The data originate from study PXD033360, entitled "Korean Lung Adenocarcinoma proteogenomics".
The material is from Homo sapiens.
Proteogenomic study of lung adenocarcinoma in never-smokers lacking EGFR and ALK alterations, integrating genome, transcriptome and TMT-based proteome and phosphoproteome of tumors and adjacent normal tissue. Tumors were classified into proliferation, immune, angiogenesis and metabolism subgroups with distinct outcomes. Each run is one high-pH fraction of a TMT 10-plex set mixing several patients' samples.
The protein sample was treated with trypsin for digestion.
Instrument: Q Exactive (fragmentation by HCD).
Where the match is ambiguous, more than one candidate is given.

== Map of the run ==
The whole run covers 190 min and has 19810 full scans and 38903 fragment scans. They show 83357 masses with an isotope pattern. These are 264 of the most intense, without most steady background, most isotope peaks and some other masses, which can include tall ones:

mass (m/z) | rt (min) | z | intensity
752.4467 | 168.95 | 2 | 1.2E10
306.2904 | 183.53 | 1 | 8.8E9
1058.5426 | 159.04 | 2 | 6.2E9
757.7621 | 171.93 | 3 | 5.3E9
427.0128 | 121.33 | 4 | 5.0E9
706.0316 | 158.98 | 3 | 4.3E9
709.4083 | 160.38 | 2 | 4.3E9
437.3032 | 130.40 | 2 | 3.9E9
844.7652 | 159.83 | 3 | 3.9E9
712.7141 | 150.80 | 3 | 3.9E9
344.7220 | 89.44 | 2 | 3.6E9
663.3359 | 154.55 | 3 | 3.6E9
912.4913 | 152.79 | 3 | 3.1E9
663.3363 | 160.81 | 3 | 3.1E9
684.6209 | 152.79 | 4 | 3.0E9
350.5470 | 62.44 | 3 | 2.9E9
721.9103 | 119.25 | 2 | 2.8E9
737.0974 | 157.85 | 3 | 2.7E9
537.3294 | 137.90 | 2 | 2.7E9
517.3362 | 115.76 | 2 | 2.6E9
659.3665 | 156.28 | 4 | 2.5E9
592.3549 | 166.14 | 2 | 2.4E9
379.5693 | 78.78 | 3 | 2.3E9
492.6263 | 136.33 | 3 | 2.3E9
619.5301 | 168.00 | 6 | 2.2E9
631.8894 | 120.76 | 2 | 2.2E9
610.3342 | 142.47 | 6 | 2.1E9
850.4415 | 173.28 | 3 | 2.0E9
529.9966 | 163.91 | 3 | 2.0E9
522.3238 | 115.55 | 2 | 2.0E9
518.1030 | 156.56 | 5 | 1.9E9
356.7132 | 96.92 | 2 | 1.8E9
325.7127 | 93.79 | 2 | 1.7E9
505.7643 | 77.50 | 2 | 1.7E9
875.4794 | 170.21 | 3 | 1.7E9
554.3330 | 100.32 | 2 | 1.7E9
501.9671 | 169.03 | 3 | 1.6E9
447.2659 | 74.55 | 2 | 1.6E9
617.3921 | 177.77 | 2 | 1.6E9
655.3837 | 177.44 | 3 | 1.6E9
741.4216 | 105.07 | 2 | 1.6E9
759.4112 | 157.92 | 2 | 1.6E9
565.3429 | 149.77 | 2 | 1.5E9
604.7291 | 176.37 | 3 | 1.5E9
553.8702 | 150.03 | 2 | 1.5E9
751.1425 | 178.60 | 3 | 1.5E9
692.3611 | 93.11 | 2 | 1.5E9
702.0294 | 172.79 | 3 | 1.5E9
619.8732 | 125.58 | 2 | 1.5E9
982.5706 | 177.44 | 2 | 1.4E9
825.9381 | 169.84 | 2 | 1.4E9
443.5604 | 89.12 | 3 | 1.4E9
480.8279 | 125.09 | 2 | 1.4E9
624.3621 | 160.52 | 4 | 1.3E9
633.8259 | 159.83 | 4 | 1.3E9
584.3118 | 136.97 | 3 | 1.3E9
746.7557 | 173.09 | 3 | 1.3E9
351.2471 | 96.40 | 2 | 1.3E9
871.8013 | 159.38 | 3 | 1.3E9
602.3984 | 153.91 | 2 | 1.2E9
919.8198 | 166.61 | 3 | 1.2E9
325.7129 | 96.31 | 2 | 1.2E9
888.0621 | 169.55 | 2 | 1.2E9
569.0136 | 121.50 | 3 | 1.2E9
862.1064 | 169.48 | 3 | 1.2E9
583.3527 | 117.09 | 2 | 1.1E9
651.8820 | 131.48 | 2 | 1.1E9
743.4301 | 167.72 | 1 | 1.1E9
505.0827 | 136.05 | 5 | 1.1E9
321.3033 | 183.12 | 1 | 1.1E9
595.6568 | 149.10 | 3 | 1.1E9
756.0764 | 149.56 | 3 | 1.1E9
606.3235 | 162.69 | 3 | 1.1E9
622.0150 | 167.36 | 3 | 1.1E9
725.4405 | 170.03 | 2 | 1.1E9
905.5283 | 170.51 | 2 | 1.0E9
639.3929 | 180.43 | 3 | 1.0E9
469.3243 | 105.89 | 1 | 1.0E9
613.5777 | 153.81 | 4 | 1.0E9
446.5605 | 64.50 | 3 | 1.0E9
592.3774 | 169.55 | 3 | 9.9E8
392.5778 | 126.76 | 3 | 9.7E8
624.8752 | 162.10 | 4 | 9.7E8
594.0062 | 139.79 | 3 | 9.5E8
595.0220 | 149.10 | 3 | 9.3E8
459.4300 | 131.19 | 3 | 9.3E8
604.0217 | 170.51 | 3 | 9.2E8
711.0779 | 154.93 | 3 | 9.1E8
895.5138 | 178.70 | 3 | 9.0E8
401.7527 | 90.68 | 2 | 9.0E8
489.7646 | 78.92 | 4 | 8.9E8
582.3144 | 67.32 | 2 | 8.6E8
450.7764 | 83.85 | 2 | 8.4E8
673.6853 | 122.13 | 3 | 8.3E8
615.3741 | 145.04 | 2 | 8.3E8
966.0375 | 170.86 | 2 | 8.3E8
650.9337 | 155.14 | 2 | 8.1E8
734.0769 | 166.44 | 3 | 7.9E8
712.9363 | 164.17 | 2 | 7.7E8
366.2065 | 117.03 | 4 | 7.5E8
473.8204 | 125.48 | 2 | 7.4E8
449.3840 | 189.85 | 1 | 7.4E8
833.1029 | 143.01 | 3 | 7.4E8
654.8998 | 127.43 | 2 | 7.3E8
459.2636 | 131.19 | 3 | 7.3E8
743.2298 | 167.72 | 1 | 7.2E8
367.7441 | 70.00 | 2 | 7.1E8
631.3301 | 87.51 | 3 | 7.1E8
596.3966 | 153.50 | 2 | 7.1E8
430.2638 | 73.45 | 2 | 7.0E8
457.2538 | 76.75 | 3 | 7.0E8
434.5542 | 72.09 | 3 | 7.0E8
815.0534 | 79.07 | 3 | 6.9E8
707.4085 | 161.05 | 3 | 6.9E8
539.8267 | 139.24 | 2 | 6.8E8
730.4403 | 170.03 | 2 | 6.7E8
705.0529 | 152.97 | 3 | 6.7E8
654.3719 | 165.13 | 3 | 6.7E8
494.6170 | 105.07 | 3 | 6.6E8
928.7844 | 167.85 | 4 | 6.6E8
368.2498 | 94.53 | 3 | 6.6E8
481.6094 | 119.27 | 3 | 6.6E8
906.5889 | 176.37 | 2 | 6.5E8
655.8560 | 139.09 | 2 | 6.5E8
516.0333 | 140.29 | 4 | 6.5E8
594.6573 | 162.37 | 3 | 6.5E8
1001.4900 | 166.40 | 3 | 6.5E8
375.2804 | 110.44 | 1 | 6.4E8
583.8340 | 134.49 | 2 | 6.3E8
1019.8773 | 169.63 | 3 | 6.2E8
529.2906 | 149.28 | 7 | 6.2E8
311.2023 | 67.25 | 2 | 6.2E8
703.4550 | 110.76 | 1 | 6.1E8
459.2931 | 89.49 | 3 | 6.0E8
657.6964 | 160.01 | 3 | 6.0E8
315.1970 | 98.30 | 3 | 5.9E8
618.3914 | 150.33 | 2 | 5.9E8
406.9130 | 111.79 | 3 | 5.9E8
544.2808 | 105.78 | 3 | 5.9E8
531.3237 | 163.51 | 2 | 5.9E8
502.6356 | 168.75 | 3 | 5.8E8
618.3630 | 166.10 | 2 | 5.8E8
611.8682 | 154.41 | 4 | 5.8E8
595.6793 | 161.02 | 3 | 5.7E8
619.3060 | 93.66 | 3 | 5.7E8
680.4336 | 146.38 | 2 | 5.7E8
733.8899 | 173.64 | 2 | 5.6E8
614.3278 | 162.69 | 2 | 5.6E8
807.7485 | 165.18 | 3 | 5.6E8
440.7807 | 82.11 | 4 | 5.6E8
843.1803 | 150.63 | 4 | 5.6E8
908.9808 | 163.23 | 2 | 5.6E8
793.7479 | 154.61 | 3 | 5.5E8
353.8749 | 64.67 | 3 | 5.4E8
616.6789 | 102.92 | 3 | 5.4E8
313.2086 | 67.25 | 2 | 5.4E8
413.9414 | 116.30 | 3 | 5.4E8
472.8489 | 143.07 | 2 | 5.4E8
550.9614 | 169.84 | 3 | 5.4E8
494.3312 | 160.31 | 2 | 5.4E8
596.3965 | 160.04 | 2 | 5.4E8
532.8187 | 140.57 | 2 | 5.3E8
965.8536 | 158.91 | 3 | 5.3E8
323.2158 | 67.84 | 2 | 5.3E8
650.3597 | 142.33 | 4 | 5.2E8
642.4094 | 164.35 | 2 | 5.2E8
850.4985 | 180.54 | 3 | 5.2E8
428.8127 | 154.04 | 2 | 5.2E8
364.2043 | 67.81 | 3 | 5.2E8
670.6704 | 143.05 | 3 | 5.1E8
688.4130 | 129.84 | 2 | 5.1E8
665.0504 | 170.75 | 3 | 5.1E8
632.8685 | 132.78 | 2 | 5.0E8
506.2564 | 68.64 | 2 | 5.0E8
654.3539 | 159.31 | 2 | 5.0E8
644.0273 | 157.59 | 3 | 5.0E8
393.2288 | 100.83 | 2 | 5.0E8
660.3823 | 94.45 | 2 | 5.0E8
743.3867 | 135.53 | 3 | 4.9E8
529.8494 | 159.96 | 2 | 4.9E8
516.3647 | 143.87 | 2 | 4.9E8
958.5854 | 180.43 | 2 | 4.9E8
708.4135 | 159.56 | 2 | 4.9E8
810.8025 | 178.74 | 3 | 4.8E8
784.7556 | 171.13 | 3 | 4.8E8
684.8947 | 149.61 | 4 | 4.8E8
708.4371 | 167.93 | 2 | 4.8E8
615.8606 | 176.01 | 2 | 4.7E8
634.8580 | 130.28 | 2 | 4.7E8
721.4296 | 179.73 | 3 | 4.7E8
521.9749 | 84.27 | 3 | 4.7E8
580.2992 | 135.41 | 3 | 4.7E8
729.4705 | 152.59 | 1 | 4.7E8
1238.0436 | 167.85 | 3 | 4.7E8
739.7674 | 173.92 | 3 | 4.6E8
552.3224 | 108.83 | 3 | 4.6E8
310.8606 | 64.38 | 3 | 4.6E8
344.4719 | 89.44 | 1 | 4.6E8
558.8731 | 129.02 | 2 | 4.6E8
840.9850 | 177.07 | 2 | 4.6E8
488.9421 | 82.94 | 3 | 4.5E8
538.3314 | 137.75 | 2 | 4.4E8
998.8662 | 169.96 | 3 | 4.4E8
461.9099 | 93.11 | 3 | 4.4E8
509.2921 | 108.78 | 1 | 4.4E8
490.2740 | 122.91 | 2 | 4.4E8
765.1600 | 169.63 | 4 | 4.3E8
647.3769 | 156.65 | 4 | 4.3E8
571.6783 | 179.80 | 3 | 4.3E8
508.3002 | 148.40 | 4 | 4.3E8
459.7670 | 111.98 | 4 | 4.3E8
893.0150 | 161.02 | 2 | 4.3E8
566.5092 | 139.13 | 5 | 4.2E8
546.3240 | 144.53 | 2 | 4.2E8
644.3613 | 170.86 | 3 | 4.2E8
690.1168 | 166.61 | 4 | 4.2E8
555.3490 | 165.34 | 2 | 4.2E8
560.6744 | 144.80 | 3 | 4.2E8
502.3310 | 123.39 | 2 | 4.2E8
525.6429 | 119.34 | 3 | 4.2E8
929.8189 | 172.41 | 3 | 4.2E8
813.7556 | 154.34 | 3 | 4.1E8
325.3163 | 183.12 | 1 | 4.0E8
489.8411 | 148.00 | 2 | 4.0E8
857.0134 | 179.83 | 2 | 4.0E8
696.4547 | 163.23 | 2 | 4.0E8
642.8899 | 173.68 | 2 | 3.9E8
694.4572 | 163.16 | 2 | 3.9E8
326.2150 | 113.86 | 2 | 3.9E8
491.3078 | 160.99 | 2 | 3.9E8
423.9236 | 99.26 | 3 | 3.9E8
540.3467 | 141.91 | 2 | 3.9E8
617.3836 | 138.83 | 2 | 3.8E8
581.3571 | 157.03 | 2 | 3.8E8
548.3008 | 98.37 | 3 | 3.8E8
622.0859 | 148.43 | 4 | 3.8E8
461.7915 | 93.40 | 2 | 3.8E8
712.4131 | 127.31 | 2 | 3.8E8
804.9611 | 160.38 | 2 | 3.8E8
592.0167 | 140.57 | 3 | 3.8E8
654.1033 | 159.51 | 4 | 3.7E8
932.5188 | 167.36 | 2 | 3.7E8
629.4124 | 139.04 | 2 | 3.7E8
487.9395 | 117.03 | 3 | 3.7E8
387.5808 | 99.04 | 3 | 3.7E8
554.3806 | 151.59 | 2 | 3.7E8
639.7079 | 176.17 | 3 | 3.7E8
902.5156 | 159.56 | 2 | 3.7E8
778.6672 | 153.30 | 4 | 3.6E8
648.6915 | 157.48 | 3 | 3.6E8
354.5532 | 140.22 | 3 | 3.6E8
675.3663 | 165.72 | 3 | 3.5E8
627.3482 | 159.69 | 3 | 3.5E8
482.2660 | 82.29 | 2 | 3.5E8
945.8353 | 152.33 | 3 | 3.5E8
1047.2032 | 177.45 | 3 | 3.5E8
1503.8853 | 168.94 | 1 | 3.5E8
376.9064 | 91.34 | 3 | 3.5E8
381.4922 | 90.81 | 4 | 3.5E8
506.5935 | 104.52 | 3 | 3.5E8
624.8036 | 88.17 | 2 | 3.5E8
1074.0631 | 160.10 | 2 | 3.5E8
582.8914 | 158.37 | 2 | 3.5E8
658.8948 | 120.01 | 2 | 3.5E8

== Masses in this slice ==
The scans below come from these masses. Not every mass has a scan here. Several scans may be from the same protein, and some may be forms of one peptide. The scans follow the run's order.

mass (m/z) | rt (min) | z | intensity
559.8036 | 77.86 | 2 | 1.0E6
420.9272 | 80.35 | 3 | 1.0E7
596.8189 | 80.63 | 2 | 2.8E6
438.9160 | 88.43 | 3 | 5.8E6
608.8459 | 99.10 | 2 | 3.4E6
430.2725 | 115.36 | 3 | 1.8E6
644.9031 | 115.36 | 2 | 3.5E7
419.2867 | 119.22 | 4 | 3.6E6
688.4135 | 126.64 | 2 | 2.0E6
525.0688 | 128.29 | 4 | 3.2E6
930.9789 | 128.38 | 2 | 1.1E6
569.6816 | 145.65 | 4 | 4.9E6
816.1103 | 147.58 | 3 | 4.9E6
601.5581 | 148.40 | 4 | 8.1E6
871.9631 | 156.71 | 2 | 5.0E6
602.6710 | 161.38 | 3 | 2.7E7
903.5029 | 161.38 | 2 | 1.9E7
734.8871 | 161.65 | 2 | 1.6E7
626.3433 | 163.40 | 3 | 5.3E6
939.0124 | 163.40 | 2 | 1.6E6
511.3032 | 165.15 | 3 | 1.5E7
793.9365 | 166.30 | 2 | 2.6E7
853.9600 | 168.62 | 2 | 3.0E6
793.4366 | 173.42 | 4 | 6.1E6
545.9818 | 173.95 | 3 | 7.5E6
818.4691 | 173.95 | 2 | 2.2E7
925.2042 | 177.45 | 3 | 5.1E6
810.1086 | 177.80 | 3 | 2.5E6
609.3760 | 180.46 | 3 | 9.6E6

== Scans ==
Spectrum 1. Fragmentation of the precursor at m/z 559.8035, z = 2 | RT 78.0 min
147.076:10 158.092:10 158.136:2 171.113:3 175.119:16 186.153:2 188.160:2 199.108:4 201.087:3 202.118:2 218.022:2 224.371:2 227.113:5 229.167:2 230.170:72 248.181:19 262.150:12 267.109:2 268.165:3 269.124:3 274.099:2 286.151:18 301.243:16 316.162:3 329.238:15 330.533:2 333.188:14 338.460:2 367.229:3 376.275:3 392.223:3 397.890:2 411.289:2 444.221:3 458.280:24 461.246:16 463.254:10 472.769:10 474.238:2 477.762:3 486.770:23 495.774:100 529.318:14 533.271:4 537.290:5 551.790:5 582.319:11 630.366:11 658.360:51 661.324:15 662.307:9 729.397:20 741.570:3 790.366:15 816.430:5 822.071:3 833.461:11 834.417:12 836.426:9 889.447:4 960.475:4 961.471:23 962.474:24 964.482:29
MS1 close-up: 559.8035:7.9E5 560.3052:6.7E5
Peak annotations: 147.076: y1; 461.246: y4; 661.324: y6; 790.366: y7; 329.238: b1; 458.280: b2; 529.318: b3; 658.360: b4; 729.397: b5; 816.430: b6; 486.770: b7 2+; 286.151: y2-NH3; 444.221: y4-NH3; 477.762: b7-H2O 2+; 301.243: a1; 630.366: a4; 230.170: whole tag
Proposed sequence: (tmt)-VEAEASRQ
Est. probability: 99%

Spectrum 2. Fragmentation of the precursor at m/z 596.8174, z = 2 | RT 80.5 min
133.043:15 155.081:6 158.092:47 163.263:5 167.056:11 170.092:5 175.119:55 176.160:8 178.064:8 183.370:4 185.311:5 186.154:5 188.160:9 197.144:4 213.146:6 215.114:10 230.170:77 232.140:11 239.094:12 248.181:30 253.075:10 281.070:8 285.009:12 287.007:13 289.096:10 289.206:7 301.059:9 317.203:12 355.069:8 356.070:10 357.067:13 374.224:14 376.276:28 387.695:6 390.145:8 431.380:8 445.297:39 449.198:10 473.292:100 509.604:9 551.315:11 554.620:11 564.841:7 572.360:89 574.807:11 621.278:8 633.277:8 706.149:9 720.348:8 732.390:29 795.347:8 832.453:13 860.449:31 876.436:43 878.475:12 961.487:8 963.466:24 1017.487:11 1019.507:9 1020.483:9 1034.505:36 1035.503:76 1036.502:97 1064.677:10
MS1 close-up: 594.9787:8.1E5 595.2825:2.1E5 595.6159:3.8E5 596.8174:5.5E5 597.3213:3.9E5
Peak annotations: 175.119: y1; 232.140: y2; 621.278: y5; 720.348: y6; 876.436: y8; 317.203: b1; 374.224: b2; 473.292: b3; 572.360: b4; 732.390: b5; 860.449: b6; 158.092: y1-NH3; 215.114: y2-NH3; 289.206: a1; 445.297: a3; 832.453: a6; 289.096: int. C(cam)Q; 390.145: int. C(cam)QT; 133.043: immonium C(cam); 230.170: whole tag
Proposed sequence: (tmt)-SGVVC(cam)QTGR
Est. probability: 99%

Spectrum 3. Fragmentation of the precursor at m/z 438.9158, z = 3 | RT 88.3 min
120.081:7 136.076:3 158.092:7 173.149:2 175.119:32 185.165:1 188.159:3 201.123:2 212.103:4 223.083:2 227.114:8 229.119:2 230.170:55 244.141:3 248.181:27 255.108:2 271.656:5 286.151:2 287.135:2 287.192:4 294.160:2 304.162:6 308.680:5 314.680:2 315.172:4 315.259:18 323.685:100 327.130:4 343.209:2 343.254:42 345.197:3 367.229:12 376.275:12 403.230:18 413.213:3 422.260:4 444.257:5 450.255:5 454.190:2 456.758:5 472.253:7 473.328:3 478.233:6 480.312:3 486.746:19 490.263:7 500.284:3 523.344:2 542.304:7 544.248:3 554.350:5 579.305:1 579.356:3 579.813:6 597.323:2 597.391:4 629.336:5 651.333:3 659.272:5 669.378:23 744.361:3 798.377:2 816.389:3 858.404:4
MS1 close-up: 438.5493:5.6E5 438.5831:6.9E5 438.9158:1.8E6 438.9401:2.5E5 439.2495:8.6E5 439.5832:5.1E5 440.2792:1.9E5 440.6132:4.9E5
Peak annotations: 175.119: y1; 304.162: y2; 403.230: y3; 323.685: y5 2+; 486.746: y8 2+; 343.254: b1; 554.350: b3; 669.378: b4; 456.758: b6 2+; 158.092: y1-NH3; 286.151: y2-H2O; 287.135: y2-NH3; 542.304: y4-NH3; 271.656: y4-NH3 2+; 629.336: y5-NH3; 314.680: y5-H2O 2+; 315.172: y5-NH3 2+; 744.361: y6-NH3; 858.404: y7-NH3; 478.233: y8-NH3 2+; 315.259: a1; 201.123: int. VE-CO; 212.103: int. PN; 229.119: int. VE; 244.141: int. SR; 327.130: int. PND; 343.209: int. SRV; 472.253: int. SRVE; 230.170: whole tag
Proposed sequence: (tmt)-LPNDSRVER
Est. probability: 99%

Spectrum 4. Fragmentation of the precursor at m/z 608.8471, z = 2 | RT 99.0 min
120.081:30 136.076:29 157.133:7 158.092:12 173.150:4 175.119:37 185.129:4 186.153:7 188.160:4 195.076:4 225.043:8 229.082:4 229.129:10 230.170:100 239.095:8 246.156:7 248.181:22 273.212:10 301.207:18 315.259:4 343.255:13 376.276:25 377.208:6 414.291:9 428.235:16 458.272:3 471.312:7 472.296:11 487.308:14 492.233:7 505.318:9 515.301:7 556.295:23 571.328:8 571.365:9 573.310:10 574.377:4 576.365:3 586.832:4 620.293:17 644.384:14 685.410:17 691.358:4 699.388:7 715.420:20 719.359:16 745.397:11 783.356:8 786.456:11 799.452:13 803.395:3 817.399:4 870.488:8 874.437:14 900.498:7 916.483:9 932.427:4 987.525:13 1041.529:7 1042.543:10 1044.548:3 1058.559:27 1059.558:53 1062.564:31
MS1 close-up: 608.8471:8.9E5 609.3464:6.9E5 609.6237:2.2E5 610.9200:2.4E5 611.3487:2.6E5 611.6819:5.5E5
Peak annotations: 175.119: y1; 246.156: y2; 573.310: y6; 803.395: y8; 916.483: y9; 301.207: b1; 414.291: b2; 644.384: b4; 715.420: b5; 786.456: b6; 900.498: b7; 158.092: y1-NH3; 229.129: y2-NH3; 273.212: a1; 230.170: whole tag
Proposed sequence: (tmt)-AITEAANAAR
Est. probability: 99%

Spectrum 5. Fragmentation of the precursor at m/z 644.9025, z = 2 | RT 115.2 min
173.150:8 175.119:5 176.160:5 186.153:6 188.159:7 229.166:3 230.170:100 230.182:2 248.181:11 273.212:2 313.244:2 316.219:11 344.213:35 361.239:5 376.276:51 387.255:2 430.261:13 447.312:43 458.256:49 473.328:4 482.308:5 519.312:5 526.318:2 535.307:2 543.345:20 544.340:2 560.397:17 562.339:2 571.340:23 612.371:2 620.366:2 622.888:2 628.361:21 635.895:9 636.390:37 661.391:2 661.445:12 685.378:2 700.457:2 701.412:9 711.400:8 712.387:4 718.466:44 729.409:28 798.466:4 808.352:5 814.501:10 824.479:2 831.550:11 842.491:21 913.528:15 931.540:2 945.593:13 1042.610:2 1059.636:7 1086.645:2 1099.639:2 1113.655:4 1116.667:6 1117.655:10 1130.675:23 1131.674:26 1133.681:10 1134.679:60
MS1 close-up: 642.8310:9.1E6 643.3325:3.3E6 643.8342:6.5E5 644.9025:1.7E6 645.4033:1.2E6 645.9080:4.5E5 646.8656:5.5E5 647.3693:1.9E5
Peak annotations: 376.276: y1; 447.312: y2; 560.397: y3; 661.445: y4; 718.466: y5; 831.550: y6; 945.593: y7; 344.213: b1; 458.256: b2; 571.340: b3; 628.361: b4; 729.409: b5; 842.491: b6; 913.528: b7; 700.457: y5-H2O; 711.400: b5-H2O; 712.387: b5-NH3; 824.479: b6-H2O; 316.219: a1; 430.261: a2; 543.345: a3; 701.412: a5; 814.501: a6; 635.895: parent-H2O 2+; 636.390: parent-NH3 2+; 230.170: whole tag
Proposed sequence: (tmt)-NNLGTIAK(tmt)
Est. probability: 99%

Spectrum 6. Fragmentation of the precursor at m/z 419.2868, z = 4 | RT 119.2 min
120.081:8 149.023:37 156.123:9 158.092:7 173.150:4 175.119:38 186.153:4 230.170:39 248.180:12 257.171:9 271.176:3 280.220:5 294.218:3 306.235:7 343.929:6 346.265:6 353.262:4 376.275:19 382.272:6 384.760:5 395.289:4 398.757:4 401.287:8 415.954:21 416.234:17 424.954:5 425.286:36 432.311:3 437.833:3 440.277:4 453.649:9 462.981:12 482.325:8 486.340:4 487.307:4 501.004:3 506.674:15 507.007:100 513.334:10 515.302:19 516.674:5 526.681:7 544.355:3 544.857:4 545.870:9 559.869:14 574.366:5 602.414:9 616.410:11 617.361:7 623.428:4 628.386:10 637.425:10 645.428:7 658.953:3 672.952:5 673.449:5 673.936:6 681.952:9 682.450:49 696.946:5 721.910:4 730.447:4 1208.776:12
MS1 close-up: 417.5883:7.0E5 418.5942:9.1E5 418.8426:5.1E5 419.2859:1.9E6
Peak annotations: 175.119: y1; 401.287: y3; 617.361: y5; 730.447: y6; 544.355: y7 2+; 294.218: b1 2+; 353.262: b3 3+; 382.272: b4 3+; 637.425: b5 2+; 425.286: b5 3+; 462.981: b6 3+; 158.092: y1-NH3; 271.176: y2-NH3; 230.170: whole tag; 544.857: y7 2+ M+1
Proposed sequence: (tmt)-K(tmt)K(tmt)LSELLR
Est. probability: 99%

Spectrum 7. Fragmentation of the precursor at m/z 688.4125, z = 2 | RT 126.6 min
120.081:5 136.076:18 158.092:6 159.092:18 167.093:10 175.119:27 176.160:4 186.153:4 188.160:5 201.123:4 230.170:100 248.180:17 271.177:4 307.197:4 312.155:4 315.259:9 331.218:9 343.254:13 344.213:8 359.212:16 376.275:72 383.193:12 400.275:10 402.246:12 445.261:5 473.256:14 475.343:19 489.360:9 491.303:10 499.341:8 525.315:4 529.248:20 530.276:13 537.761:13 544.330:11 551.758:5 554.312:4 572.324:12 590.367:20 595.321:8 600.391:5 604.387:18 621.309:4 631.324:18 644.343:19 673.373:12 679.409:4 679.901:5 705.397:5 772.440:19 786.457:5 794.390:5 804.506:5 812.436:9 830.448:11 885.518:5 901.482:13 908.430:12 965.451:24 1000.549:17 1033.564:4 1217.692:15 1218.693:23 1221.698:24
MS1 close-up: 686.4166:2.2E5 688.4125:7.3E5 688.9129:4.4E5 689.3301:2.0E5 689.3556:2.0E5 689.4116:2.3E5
Peak annotations: 376.275: y1; 491.303: y2; 604.387: y3; 804.506: y5; 359.212: b1; 473.256: b2; 572.324: b3; 673.373: b4; 772.440: b5; 885.518: b6; 1000.549: b7; 554.312: b3-H2O; 331.218: a1; 445.261: a2; 544.330: a3; 679.409: parent-H2O 2+; 679.901: parent-NH3 2+; 230.170: whole tag
Proposed sequence: (tmt)-ENVTVLDK(tmt)
Est. probability: 99%

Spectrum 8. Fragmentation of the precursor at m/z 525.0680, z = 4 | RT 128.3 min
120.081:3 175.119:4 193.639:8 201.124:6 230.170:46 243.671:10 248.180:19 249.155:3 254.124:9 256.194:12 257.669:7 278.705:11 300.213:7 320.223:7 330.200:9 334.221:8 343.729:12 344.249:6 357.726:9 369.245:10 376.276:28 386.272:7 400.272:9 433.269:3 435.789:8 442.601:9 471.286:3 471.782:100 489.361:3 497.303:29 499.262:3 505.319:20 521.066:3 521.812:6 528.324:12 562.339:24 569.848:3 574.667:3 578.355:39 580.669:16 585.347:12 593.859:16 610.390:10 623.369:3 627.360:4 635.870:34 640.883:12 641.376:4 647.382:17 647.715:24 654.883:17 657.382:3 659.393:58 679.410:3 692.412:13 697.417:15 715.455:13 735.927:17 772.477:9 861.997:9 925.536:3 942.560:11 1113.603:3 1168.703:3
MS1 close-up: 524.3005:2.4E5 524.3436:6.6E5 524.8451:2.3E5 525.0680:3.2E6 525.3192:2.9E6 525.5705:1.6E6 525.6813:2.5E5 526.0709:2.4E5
Peak annotations: 376.276: y1; 505.319: y2; 562.339: y3; 659.393: y4; 330.200: y4 2+; 772.477: y5; 521.812: y7 2+; 578.355: y8 2+; 635.870: y9 2+; 692.412: y10 2+; 735.927: y11 2+; 386.272: b1; 193.639: b1 2+; 257.669: b2 2+; 357.726: b4 2+; 942.560: b6; 471.782: b6 2+; 528.324: b7 2+; 585.347: b8 2+; 442.601: b9 3+; 574.667: b13 3+; 641.376: y4-H2O; 569.848: y8-NH3 2+; 627.360: y9-NH3 2+; 497.303: b2-NH3; 249.155: b2-NH3 2+; 610.390: b3-NH3; 697.417: b4-NH3; 925.536: b6-NH3; 654.883: b9-NH3 2+; 201.124: int. LS; 499.262: int. DINR; 230.170: whole tag
Proposed sequence: (tmt)-RQLSLDINRLPGEK(tmt)
Est. probability: 99%

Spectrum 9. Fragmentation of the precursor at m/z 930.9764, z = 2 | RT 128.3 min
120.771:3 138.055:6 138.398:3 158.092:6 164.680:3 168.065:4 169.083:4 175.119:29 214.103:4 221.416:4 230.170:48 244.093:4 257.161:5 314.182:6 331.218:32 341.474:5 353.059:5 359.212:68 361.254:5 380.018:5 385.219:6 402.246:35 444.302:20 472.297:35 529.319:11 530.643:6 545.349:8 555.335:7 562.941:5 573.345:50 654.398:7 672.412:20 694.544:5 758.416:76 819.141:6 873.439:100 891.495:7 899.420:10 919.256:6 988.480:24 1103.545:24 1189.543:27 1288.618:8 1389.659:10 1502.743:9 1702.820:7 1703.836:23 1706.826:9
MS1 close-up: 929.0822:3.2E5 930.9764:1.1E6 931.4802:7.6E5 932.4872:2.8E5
Peak annotations: 175.119: y1; 402.246: y4; 758.416: y7; 873.439: y8; 1189.543: y11; 1288.618: y12; 1389.659: y13; 1502.743: y14; 359.212: b1; 472.297: b2; 573.345: b3; 672.412: b4; 1103.545: b8; 158.092: y1-NH3; 257.161: y2-NH3; 314.182: y3-NH3; 385.219: y4-NH3; 555.335: b3-H2O; 654.398: b4-H2O; 331.218: a1; 444.302: a2; 545.349: a3; 244.093: int. NE; 230.170: whole tag
Proposed sequence: (tmt)-ELTVSNN(deam)DINEAGVR
Est. probability: 99%

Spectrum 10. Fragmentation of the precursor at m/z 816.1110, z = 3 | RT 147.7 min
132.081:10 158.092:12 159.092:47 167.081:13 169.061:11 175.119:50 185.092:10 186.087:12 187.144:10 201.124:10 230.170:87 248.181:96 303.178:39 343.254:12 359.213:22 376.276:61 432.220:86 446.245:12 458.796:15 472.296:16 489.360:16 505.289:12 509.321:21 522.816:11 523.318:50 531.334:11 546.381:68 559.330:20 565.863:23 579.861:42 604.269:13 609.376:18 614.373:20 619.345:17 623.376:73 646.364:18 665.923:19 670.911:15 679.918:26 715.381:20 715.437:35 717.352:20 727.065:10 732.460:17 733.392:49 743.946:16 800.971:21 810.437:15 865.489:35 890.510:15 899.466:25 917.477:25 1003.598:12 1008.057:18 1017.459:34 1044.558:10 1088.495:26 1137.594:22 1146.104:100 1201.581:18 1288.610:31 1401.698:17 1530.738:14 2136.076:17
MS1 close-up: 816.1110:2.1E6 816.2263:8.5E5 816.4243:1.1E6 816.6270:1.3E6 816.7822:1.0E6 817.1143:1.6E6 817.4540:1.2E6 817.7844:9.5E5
Peak annotations: 175.119: y1; 303.178: y3; 432.220: y4; 604.269: y6; 717.352: y7; 1017.459: y10; 1088.495: y11; 1201.581: y12; 1288.610: y13; 1401.698: y14; 1530.738: y15; 1044.558: y18 2+; 359.213: b1; 446.245: b2; 559.330: b3; 458.796: b4 2+; 523.318: b5 2+; 579.861: b6 2+; 623.376: b7 2+; 679.918: b8 2+; 715.437: b9 2+; 743.946: b10 2+; 800.971: b11 2+; 865.489: b12 2+; 1008.057: b15 2+; 158.092: y1-NH3; 614.373: b7-H2O 2+; 670.911: b8-H2O 2+; 531.334: a3; 810.437: parent-NH3 3+; 201.124: int. SL; 230.170: whole tag
Proposed sequence: (tmt)-ESLK(tmt)ELSLAGNELGDEGAR
Est. probability: 99%

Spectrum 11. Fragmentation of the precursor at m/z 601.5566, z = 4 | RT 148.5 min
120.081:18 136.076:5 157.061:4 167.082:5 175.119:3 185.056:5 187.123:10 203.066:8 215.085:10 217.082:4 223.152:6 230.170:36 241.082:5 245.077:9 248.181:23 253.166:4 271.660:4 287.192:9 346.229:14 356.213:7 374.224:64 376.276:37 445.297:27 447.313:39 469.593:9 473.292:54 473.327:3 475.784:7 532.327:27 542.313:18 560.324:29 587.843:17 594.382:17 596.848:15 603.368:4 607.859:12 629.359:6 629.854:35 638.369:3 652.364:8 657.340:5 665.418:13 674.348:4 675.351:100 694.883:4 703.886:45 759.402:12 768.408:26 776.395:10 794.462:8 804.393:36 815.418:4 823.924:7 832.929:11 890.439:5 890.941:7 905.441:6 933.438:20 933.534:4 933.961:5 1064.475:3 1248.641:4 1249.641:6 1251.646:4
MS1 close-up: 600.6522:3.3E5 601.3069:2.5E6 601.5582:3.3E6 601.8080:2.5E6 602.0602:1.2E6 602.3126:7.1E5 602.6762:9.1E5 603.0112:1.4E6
Peak annotations: 376.276: y1; 447.313: y2; 594.382: y3; 665.418: y4; 794.462: y5; 475.784: y6 2+; 532.327: y7 2+; 596.848: y8 2+; 287.192: b1; 374.224: b2; 473.292: b3; 560.324: b4; 675.351: b5; 804.393: b6; 933.438: b7; 1064.475: b8; 933.534: y6-NH3; 587.843: y8-H2O 2+; 356.213: b2-H2O; 542.313: b4-H2O; 657.340: b5-H2O; 346.229: a2; 445.297: a3; 776.395: a6; 905.441: a7; 185.056: int. SD-H2O; 203.066: int. SD; 217.082: int. DE-CO; 245.077: int. DE; 120.081: immonium F; 230.170: whole tag
Proposed sequence: (tmt)-GSVSDEEMM(ox)ELREAFAK(tmt)
Est. probability: 90%
Close rivals: (tmt)-GSVSDEEM(ox)MELREAFAK(tmt) (10%)
Same sequence; the site is what is uncertain.

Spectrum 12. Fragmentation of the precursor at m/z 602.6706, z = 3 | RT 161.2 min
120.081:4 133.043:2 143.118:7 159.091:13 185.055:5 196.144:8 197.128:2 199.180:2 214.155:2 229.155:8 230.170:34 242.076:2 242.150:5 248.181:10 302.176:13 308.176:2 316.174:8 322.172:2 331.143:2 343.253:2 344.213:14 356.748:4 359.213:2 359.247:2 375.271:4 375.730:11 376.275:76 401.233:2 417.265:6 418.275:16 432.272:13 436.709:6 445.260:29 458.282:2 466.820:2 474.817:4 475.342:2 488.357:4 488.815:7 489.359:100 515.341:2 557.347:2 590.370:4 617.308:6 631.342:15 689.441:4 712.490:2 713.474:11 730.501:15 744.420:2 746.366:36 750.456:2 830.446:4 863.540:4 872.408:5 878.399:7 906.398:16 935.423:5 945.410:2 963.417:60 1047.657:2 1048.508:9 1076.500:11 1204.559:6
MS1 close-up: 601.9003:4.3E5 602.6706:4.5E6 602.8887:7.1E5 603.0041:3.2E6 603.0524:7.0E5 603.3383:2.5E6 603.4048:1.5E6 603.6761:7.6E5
Peak annotations: 376.275: y1; 489.359: y2; 730.501: y4; 344.213: b1; 445.260: b2; 631.342: b3; 746.366: b4; 906.398: b5; 963.417: b6; 1076.500: b7; 1204.559: b8; 359.247: y1-NH3; 712.490: y4-H2O; 713.474: y4-NH3; 945.410: b6-H2O; 417.265: a2; 878.399: a5; 935.423: a6; 1048.508: a7; 214.155: int. LQ-CO; 242.150: int. LQ; 331.143: int. C(cam)GL; 133.043: immonium C(cam); 159.091: immonium W; 230.170: whole tag
Proposed sequence: (tmt)-NTWDC(cam)GLQILK(tmt)
Est. probability: 99%

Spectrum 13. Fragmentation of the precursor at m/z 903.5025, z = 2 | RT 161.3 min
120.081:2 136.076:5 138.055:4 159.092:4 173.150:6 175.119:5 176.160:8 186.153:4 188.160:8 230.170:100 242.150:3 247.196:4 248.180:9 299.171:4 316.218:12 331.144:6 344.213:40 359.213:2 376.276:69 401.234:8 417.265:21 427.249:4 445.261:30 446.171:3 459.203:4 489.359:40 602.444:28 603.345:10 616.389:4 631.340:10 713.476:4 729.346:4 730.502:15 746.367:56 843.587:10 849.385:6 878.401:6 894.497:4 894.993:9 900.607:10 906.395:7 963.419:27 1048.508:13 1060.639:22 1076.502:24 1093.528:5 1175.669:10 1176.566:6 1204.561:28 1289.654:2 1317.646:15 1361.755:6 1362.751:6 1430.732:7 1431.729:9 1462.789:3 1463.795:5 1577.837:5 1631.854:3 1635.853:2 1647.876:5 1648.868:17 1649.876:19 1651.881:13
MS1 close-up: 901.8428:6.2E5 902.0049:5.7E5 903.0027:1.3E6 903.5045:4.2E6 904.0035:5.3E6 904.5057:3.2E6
The same neutral mass as scan 12, at another charge and at about the same time. The peaks in common include that scan's b4, b5, b6, b7, b8, y1, y2 and y4.
Peak annotations: 376.276: y1; 489.359: y2; 602.444: y3; 730.502: y4; 843.587: y5; 900.607: y6; 1060.639: y7; 1175.669: y8; 1361.755: y9; 1462.789: y10; 344.213: b1; 445.261: b2; 631.340: b3; 746.367: b4; 906.395: b5; 963.419: b6; 1076.502: b7; 1204.561: b8; 1317.646: b9; 1430.732: b10; 713.476: y4-NH3; 427.249: b2-H2O; 729.346: b4-NH3; 316.218: a1; 417.265: a2; 603.345: a3; 878.401: a5; 1048.508: a7; 1176.566: a8; 1289.654: a9; 894.497: parent-H2O 2+; 894.993: parent-NH3 2+; 242.150: int. LQ; 299.171: int. GLQ; 331.144: int. C(cam)GL; 446.171: int. DC(cam)GL; 459.203: int. C(cam)GLQ; 159.092: immonium W; 230.170: whole tag; 1362.751: y9 M+1; 1431.729: b10 M+1; 1463.795: y10 M+1
Proposed sequence: (tmt)-NTWDC(cam)GLQILK(tmt)
Est. probability: 99%

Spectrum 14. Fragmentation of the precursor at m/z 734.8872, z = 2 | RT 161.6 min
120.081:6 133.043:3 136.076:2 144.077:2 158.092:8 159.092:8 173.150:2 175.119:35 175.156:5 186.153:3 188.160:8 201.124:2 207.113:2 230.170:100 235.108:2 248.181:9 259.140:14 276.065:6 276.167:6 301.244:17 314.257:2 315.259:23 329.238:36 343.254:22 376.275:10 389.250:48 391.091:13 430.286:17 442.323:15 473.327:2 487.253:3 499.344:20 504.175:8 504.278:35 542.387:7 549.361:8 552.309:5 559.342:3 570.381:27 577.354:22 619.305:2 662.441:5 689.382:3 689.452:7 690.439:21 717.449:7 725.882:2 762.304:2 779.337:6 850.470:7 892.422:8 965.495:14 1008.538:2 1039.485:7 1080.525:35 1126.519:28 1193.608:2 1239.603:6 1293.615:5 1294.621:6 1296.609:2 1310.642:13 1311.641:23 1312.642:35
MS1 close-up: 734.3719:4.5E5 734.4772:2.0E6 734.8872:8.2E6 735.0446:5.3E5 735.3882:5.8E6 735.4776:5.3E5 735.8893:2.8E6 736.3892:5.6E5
Peak annotations: 175.119: y1; 276.167: y2; 389.250: y3; 504.278: y4; 619.305: y5; 779.337: y6; 892.422: y7; 1039.485: y8; 1126.519: y9; 343.254: b1; 430.286: b2; 577.354: b3; 690.439: b4; 850.470: b5; 965.495: b6; 1080.525: b7; 1193.608: b8; 158.092: y1-NH3; 259.140: y2-NH3; 487.253: y4-NH3; 762.304: y6-NH3; 559.342: b3-H2O; 315.259: a1; 549.361: a3; 662.441: a4; 725.882: parent-H2O 2+; 207.113: int. SF-CO; 235.108: int. SF; 276.065: int. C(cam)D; 391.091: int. C(cam)DD; 504.175: int. LC(cam)DD; 120.081: immonium F; 133.043: immonium C(cam); 230.170: whole tag
Proposed sequence: (tmt)-ISFLC(cam)DDLTR
Est. probability: 99%

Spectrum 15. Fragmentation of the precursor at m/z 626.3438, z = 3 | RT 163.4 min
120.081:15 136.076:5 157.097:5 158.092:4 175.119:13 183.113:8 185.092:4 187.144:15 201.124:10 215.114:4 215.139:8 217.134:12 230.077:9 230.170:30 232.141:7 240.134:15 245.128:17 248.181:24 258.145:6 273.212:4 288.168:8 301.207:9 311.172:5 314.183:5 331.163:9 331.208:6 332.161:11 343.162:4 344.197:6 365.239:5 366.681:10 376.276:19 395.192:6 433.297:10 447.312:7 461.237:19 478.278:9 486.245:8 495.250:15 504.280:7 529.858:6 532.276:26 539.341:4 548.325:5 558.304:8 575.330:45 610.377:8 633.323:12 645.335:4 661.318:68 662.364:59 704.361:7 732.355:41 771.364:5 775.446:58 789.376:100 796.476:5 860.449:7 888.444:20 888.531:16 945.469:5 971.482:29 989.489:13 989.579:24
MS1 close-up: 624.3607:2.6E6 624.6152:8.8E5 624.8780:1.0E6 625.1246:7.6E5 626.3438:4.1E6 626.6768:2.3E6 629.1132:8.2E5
Peak annotations: 175.119: y1; 232.141: y2; 331.208: y3; 478.278: y4; 575.330: y5; 288.168: y5 2+; 662.364: y6; 775.446: y7; 888.531: y8; 989.579: y9; 301.207: b1; 461.237: b2; 532.276: b3; 661.318: b4; 732.355: b5; 789.376: b6; 888.444: b7; 989.489: b8; 158.092: y1-NH3; 215.114: y2-NH3; 314.183: y3-NH3; 558.304: y5-NH3; 645.335: y6-NH3; 771.364: b6-H2O; 971.482: b8-H2O; 273.212: a1; 504.280: a3; 633.323: a4; 704.361: a5; 860.449: a7; 157.097: int. GV; 183.113: int. VT-H2O; 185.092: int. SP; 187.144: int. TL-CO; 201.124: int. VT; 215.139: int. TL; 217.134: int. PF-CO; 240.134: int. GVT-H2O; 245.128: int. PF; 258.145: int. GVT; 332.161: int. SPF; 344.197: int. PFV; 120.081: immonium F; 230.170: whole tag
Proposed sequence: (tmt)-AC(cam)AEAGVTLISPFVGR
Est. probability: 99%

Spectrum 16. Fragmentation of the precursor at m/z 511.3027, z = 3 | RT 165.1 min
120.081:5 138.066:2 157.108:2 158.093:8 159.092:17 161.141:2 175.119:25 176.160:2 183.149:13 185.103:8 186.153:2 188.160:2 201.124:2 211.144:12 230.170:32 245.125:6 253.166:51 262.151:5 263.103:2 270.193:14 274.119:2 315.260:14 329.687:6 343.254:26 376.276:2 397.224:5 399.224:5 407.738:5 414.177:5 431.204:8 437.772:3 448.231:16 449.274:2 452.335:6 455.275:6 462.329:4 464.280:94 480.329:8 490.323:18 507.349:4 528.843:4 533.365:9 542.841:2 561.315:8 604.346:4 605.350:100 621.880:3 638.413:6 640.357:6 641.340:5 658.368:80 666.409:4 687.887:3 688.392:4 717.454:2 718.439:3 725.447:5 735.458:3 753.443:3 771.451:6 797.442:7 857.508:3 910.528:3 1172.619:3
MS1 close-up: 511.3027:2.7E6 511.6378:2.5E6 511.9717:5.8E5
Peak annotations: 175.119: y1; 262.151: y2; 448.231: y3; 561.315: y4; 658.368: y5; 329.687: y5 2+; 407.738: y6 2+; 464.280: y7 2+; 397.224: y9 3+; 343.254: b1; 490.323: b2; 605.350: b3; 718.439: b4; 437.772: b5 2+; 542.841: b7 2+; 157.108: y1-H2O; 158.093: y1-NH3; 245.125: y2-NH3; 431.204: y3-NH3; 640.357: y5-H2O; 641.340: y5-NH3; 797.442: y6-NH3; 399.224: y6-NH3 2+; 910.528: y7-NH3; 455.275: y7-H2O 2+; 1172.619: y9-NH3; 857.508: b5-NH3; 315.260: a1; 462.329: a2; 183.149: int. PI-CO; 211.144: int. PI; 263.103: int. FD; 270.193: int. IR; 274.119: int. WS; 480.329: int. IRPI; 120.081: immonium F; 159.092: immonium W; 230.170: whole tag
Proposed sequence: (tmt)-LFDIRPIWSR
Est. probability: 99%

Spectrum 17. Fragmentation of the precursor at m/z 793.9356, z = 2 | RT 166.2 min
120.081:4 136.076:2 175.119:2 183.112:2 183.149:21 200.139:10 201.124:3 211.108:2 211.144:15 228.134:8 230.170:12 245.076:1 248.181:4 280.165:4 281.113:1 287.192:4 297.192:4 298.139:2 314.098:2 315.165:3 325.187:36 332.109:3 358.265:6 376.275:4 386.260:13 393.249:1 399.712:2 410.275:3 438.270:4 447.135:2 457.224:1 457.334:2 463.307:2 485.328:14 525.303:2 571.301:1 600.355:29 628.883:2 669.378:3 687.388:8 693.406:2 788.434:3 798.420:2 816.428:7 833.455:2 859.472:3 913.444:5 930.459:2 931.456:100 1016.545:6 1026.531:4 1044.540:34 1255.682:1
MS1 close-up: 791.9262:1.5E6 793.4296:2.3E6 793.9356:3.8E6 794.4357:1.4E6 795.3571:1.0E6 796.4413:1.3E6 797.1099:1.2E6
Peak annotations: 287.192: b1; 386.260: b2; 485.328: b3; 600.355: b4; 687.388: b5; 816.428: b6; 931.456: b7; 1044.540: b8; 201.124: y2-H2O; 315.165: y3-H2O; 525.303: y5-H2O; 669.378: b5-H2O; 798.420: b6-H2O; 913.444: b7-H2O; 1026.531: b8-H2O; 358.265: a2; 457.334: a3; 788.434: a6; 1016.545: a8; 183.149: int. LP-CO; 200.139: int. LN-CO; 211.144: int. LP; 228.134: int. LN; 245.076: int. ED; 314.098: int. DSE-H2O; 325.187: int. PLN; 332.109: int. DSE; 438.270: int. LPLN; 447.135: int. DSED; 230.170: whole tag
Proposed sequence: (tmt)-GVVDSEDLPLNIS
Est. probability: 70%
Close rivals: (tmt)-GVVDSEDIPLNLS (15%)
The sequence fits with Ile and with Leu.

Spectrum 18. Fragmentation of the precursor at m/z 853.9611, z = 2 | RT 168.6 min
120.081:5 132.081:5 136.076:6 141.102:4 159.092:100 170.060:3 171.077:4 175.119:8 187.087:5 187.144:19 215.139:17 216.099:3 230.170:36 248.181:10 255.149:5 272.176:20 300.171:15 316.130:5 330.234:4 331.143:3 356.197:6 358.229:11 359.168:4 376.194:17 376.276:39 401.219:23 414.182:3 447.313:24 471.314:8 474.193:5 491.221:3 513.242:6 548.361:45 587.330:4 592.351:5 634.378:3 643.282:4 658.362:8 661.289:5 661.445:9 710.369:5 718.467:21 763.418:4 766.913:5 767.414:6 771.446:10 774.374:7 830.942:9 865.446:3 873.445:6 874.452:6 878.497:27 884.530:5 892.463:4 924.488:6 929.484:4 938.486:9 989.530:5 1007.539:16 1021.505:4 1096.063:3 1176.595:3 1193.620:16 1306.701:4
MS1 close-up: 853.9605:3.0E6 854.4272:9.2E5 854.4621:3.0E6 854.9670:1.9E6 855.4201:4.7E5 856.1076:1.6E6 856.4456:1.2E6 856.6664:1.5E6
Peak annotations: 376.276: y1; 447.313: y2; 548.361: y3; 661.445: y4; 718.467: y5; 878.497: y6; 1007.539: y7; 1193.620: y8; 1306.701: y9; 215.139: b2; 401.219: b3; 989.530: y7-H2O; 1176.595: y8-NH3; 187.144: a2; 272.176: int. LW-CO; 300.171: int. LW; 316.130: int. WE; 331.143: int. C(cam)GI; 159.092: immonium W; 230.170: whole tag
Proposed sequence: TLWIWEC(cam)GITAK(tmt)
Est. probability: 99%

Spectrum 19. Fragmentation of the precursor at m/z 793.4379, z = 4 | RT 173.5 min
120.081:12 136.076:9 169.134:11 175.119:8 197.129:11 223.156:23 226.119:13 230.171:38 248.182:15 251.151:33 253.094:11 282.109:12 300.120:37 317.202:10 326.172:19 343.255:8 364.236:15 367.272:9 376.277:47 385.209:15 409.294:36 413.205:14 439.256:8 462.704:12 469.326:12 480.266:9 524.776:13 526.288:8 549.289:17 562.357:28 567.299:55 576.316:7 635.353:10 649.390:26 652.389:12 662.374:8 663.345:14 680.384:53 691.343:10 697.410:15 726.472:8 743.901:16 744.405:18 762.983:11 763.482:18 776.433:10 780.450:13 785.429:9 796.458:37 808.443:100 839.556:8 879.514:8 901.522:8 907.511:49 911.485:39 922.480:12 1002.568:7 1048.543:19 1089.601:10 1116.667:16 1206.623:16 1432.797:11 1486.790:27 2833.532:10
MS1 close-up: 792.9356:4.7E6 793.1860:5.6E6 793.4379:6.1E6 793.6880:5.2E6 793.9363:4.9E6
Peak annotations: 376.277: y1; 562.357: y2; 649.390: y3; 796.458: y4; 911.485: y5; 1048.543: y6; 524.776: y6 2+; 1486.790: y10; 743.901: y10 2+; 317.202: b1; 480.266: b2; 567.299: b3; 680.384: b4; 808.443: b5; 907.511: b6; 1206.623: b9; 1432.797: b11; 785.429: b12 2+; 549.289: b3-H2O; 662.374: b4-H2O; 652.389: a4; 780.450: a5; 879.514: a6; 169.134: int. VP-CO; 197.129: int. VP; 223.156: int. LH-CO; 251.151: int. LH; 253.094: int. HD; 282.109: int. PSD-H2O; 300.120: int. PSD; 326.172: int. PVE; 364.236: int. ILH; 413.205: int. PSDI; 439.256: int. LPVE; 526.288: int. PSDIL; 576.316: int. PVELH; 663.345: int. PSDILH; 691.343: int. PVELHD; 120.081: immonium F; 136.076: immonium Y; 230.171: whole tag; 744.405: y10 2+ M+1
Proposed sequence: (tmt)-SYSLQVPSDILHLPVELHDFSWK(tmt) isolated at M+2
Est. probability: 99%

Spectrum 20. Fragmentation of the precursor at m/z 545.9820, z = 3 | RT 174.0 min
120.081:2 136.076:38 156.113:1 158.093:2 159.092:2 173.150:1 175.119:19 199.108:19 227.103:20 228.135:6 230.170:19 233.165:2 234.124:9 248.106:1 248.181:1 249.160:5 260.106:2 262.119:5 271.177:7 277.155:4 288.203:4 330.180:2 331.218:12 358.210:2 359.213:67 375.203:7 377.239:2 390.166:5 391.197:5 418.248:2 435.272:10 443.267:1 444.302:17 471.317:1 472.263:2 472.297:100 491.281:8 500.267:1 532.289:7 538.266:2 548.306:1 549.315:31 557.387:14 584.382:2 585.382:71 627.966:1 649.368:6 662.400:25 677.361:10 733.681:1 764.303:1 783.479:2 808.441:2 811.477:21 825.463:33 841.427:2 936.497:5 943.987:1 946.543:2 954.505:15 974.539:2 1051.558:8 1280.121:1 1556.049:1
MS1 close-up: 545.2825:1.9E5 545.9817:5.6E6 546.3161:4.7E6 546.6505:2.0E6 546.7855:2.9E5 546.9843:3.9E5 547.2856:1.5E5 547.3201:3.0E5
Peak annotations: 175.119: y1; 288.203: y2; 435.272: y3; 549.315: y4; 662.400: y5; 825.463: y6; 954.505: y7; 1051.558: y8; 359.213: b1; 472.297: b2; 585.382: b3; 811.477: b5; 974.539: b6; 158.093: y1-NH3; 271.177: y2-NH3; 418.248: y3-NH3; 532.289: y4-NH3; 808.441: y6-NH3; 936.497: y7-H2O; 331.218: a1; 444.302: a2; 557.387: a3; 783.479: a5; 946.543: a6; 199.108: int. PE-CO; 227.103: int. PE; 228.135: int. LN; 234.124: int. NF-CO; 249.160: int. YL-CO; 262.119: int. NF; 277.155: int. YL; 375.203: int. LNF; 390.166: int. PEY; 391.197: int. YLN; 538.266: int. YLNF; 120.081: immonium F; 136.076: immonium Y; 230.170: whole tag
Proposed sequence: (tmt)-ELIPEYLNFIR
Est. probability: 99%

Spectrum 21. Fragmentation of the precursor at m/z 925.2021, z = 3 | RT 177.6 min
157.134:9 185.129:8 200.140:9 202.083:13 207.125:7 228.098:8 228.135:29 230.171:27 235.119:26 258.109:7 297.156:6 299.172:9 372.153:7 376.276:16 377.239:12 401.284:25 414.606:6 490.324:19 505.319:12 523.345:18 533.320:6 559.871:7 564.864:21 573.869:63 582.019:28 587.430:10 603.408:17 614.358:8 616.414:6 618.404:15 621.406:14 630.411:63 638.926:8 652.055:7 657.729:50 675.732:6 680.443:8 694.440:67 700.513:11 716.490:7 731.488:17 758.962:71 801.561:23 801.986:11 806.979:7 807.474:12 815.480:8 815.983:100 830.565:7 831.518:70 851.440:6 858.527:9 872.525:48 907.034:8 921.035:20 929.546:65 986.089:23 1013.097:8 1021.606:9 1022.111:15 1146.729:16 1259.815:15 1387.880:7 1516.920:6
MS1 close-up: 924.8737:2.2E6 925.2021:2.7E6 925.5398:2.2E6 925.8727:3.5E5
Peak annotations: 587.430: b1; 700.513: b2; 801.561: b3; 401.284: b3 2+; 523.345: b5 2+; 1146.729: b6; 573.869: b6 2+; 1259.815: b7; 630.411: b7 2+; 1387.880: b8; 694.440: b8 2+; 1516.920: b9; 758.962: b9 2+; 815.983: b10 2+; 872.525: b11 2+; 929.546: b12 2+; 986.089: b13 2+; 1021.606: b14 2+; 564.864: b6-H2O 2+; 621.406: b7-H2O 2+; 806.979: b10-H2O 2+; 807.474: b10-NH3 2+; 921.035: b12-NH3 2+; 1013.097: b14-NH3 2+; 157.134: int. LA-CO; 185.129: int. LA; 200.140: int. NL-CO; 202.083: int. NS; 228.135: int. NL; 258.109: int. QE; 299.172: int. NLA; 372.153: int. QEN; 230.171: whole tag; 1022.111: b14 2+ M+1
Proposed sequence: (tmt)-K(tmt)LTPFTIQENLNLALNSASAIG
Est. probability: 99%

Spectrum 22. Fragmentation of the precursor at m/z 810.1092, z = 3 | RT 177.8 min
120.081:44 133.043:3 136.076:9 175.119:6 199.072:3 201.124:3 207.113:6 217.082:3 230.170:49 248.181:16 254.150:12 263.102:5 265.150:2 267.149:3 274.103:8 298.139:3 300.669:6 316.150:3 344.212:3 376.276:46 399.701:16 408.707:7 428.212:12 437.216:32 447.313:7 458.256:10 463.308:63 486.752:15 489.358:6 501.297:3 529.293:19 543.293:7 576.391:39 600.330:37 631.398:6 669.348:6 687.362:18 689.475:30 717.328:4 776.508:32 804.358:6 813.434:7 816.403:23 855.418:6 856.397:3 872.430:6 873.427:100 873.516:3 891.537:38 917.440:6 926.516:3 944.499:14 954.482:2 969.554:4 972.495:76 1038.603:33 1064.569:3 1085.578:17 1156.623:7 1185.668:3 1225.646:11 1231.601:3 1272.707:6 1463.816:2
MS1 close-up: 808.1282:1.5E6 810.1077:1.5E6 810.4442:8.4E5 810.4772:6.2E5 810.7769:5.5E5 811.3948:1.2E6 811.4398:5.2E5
Peak annotations: 376.276: y1; 463.308: y2; 576.391: y3; 689.475: y4; 776.508: y5; 891.537: y6; 1038.603: y7; 1185.668: y8; 1272.707: y9; 344.212: b1; 458.256: b2; 529.293: b3; 600.330: b4; 687.362: b5; 816.403: b6; 873.427: b7; 972.495: b8; 1085.578: b9; 1156.623: b10; 873.516: y6-H2O; 669.348: b5-H2O; 855.418: b7-H2O; 856.397: b7-NH3; 954.482: b8-H2O; 1225.646: b11-H2O; 501.297: a3; 944.499: a8; 199.072: int. SE-H2O; 201.124: int. SL; 217.082: int. SE; 263.102: int. FN(deam); 274.103: int. SEG; 298.139: int. N(deam)SL-H2O; 316.150: int. N(deam)SL; 120.081: immonium F; 230.170: whole tag
Proposed sequence: (tmt)-NNAASEGVLASFFN(deam)SLLSK(tmt)
Est. probability: 99%

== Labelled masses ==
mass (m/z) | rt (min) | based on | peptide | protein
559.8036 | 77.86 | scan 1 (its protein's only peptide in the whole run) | (tmt)-VEAEASRQ | NAB2 (rests on one peptide)
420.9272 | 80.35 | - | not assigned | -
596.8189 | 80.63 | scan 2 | (tmt)-SGVVC(cam)QTGR | CDCP1
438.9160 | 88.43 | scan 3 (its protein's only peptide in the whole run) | (tmt)-LPNDSRVER | FAF2 (rests on one peptide)
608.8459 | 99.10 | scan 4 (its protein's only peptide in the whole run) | (tmt)-AITEAANAAR | PWWP2B (rests on one peptide)
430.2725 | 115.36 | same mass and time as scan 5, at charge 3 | (tmt)-NNLGTIAK(tmt) | HSP90AA1 (or a close relative)
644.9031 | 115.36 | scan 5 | (tmt)-NNLGTIAK(tmt) | HSP90AA1 (or a close relative)
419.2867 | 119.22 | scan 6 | (tmt)-K(tmt)K(tmt)LSELLR | HSP90AA1
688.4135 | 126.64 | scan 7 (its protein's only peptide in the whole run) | (tmt)-ENVTVLDK(tmt) | NCAPG2 (rests on one peptide)
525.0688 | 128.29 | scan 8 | (tmt)-RQLSLDINRLPGEK(tmt) | BRD3
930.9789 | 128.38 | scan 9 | (tmt)-ELTVSNN(deam)DINEAGVR | RNH1
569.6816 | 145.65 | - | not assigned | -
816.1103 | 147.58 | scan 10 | (tmt)-ESLK(tmt)ELSLAGNELGDEGAR | RNH1
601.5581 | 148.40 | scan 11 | (tmt)-GSVSDEEMM(ox)ELREAFAK(tmt) (site uncertain) | LCP1
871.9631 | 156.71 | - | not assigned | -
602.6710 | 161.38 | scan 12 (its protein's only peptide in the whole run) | (tmt)-NTWDC(cam)GLQILK(tmt) | SLC25A1 (rests on one peptide)
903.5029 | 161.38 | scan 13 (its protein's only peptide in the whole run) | (tmt)-NTWDC(cam)GLQILK(tmt) | SLC25A1 (rests on one peptide)
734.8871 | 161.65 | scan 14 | (tmt)-ISFLC(cam)DDLTR | CDCP1
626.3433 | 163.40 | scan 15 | (tmt)-AC(cam)AEAGVTLISPFVGR | TALDO1
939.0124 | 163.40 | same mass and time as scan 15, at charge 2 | (tmt)-AC(cam)AEAGVTLISPFVGR | TALDO1
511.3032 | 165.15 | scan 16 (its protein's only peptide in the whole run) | (tmt)-LFDIRPIWSR | GTF3C5 (rests on one peptide)
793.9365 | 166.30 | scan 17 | (tmt)-GVVDSEDLPLNIS (I or L uncertain) | HSP90AA1 (or a close relative)
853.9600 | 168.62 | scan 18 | TLWIWEC(cam)GITAK(tmt) | RNH1
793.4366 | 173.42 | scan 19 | (tmt)-SYSLQVPSDILHLPVELHDFSWK(tmt) isolated at M+2 | CDCP1
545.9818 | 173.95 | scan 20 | (tmt)-ELIPEYLNFIR | HSP90AA1 (or a close relative)
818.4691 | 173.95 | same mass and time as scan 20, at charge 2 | (tmt)-ELIPEYLNFIR | HSP90AA1 (or a close relative)
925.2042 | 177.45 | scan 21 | (tmt)-K(tmt)LTPFTIQENLNLALNSASAIG | LCP1
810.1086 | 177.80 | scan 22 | (tmt)-NNAASEGVLASFFN(deam)SLLSK(tmt) | DYNC1LI2
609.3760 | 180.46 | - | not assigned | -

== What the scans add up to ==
- Scans 2, 14 and 19: 3 peptides of CUB domain-containing protein 1 (CDCP1, Q9H5V8). These scans cover residues 397-406, 427-449 and 595-603 of its 836 residues.
- Scans 5, 6, 17 and 20: 4 peptides of Heat shock protein HSP 90-alpha (HSP90AA1, P07900). These scans cover residues 105-112, 376-399 and 457-464 of its 732 residues. 3 of the peptides could also come from a close relative.
- Scans 9, 10 and 18: 3 peptides of Ribonuclease inhibitor (RNH1, P13489). These scans cover residues 174-188, 260-271 and 284-302 of its 461 residues.
- Scans 11 and 21: 2 peptides of Plastin-2 (LCP1, P13796). These scans cover residues 4-20 and 184-205 of its 627 residues.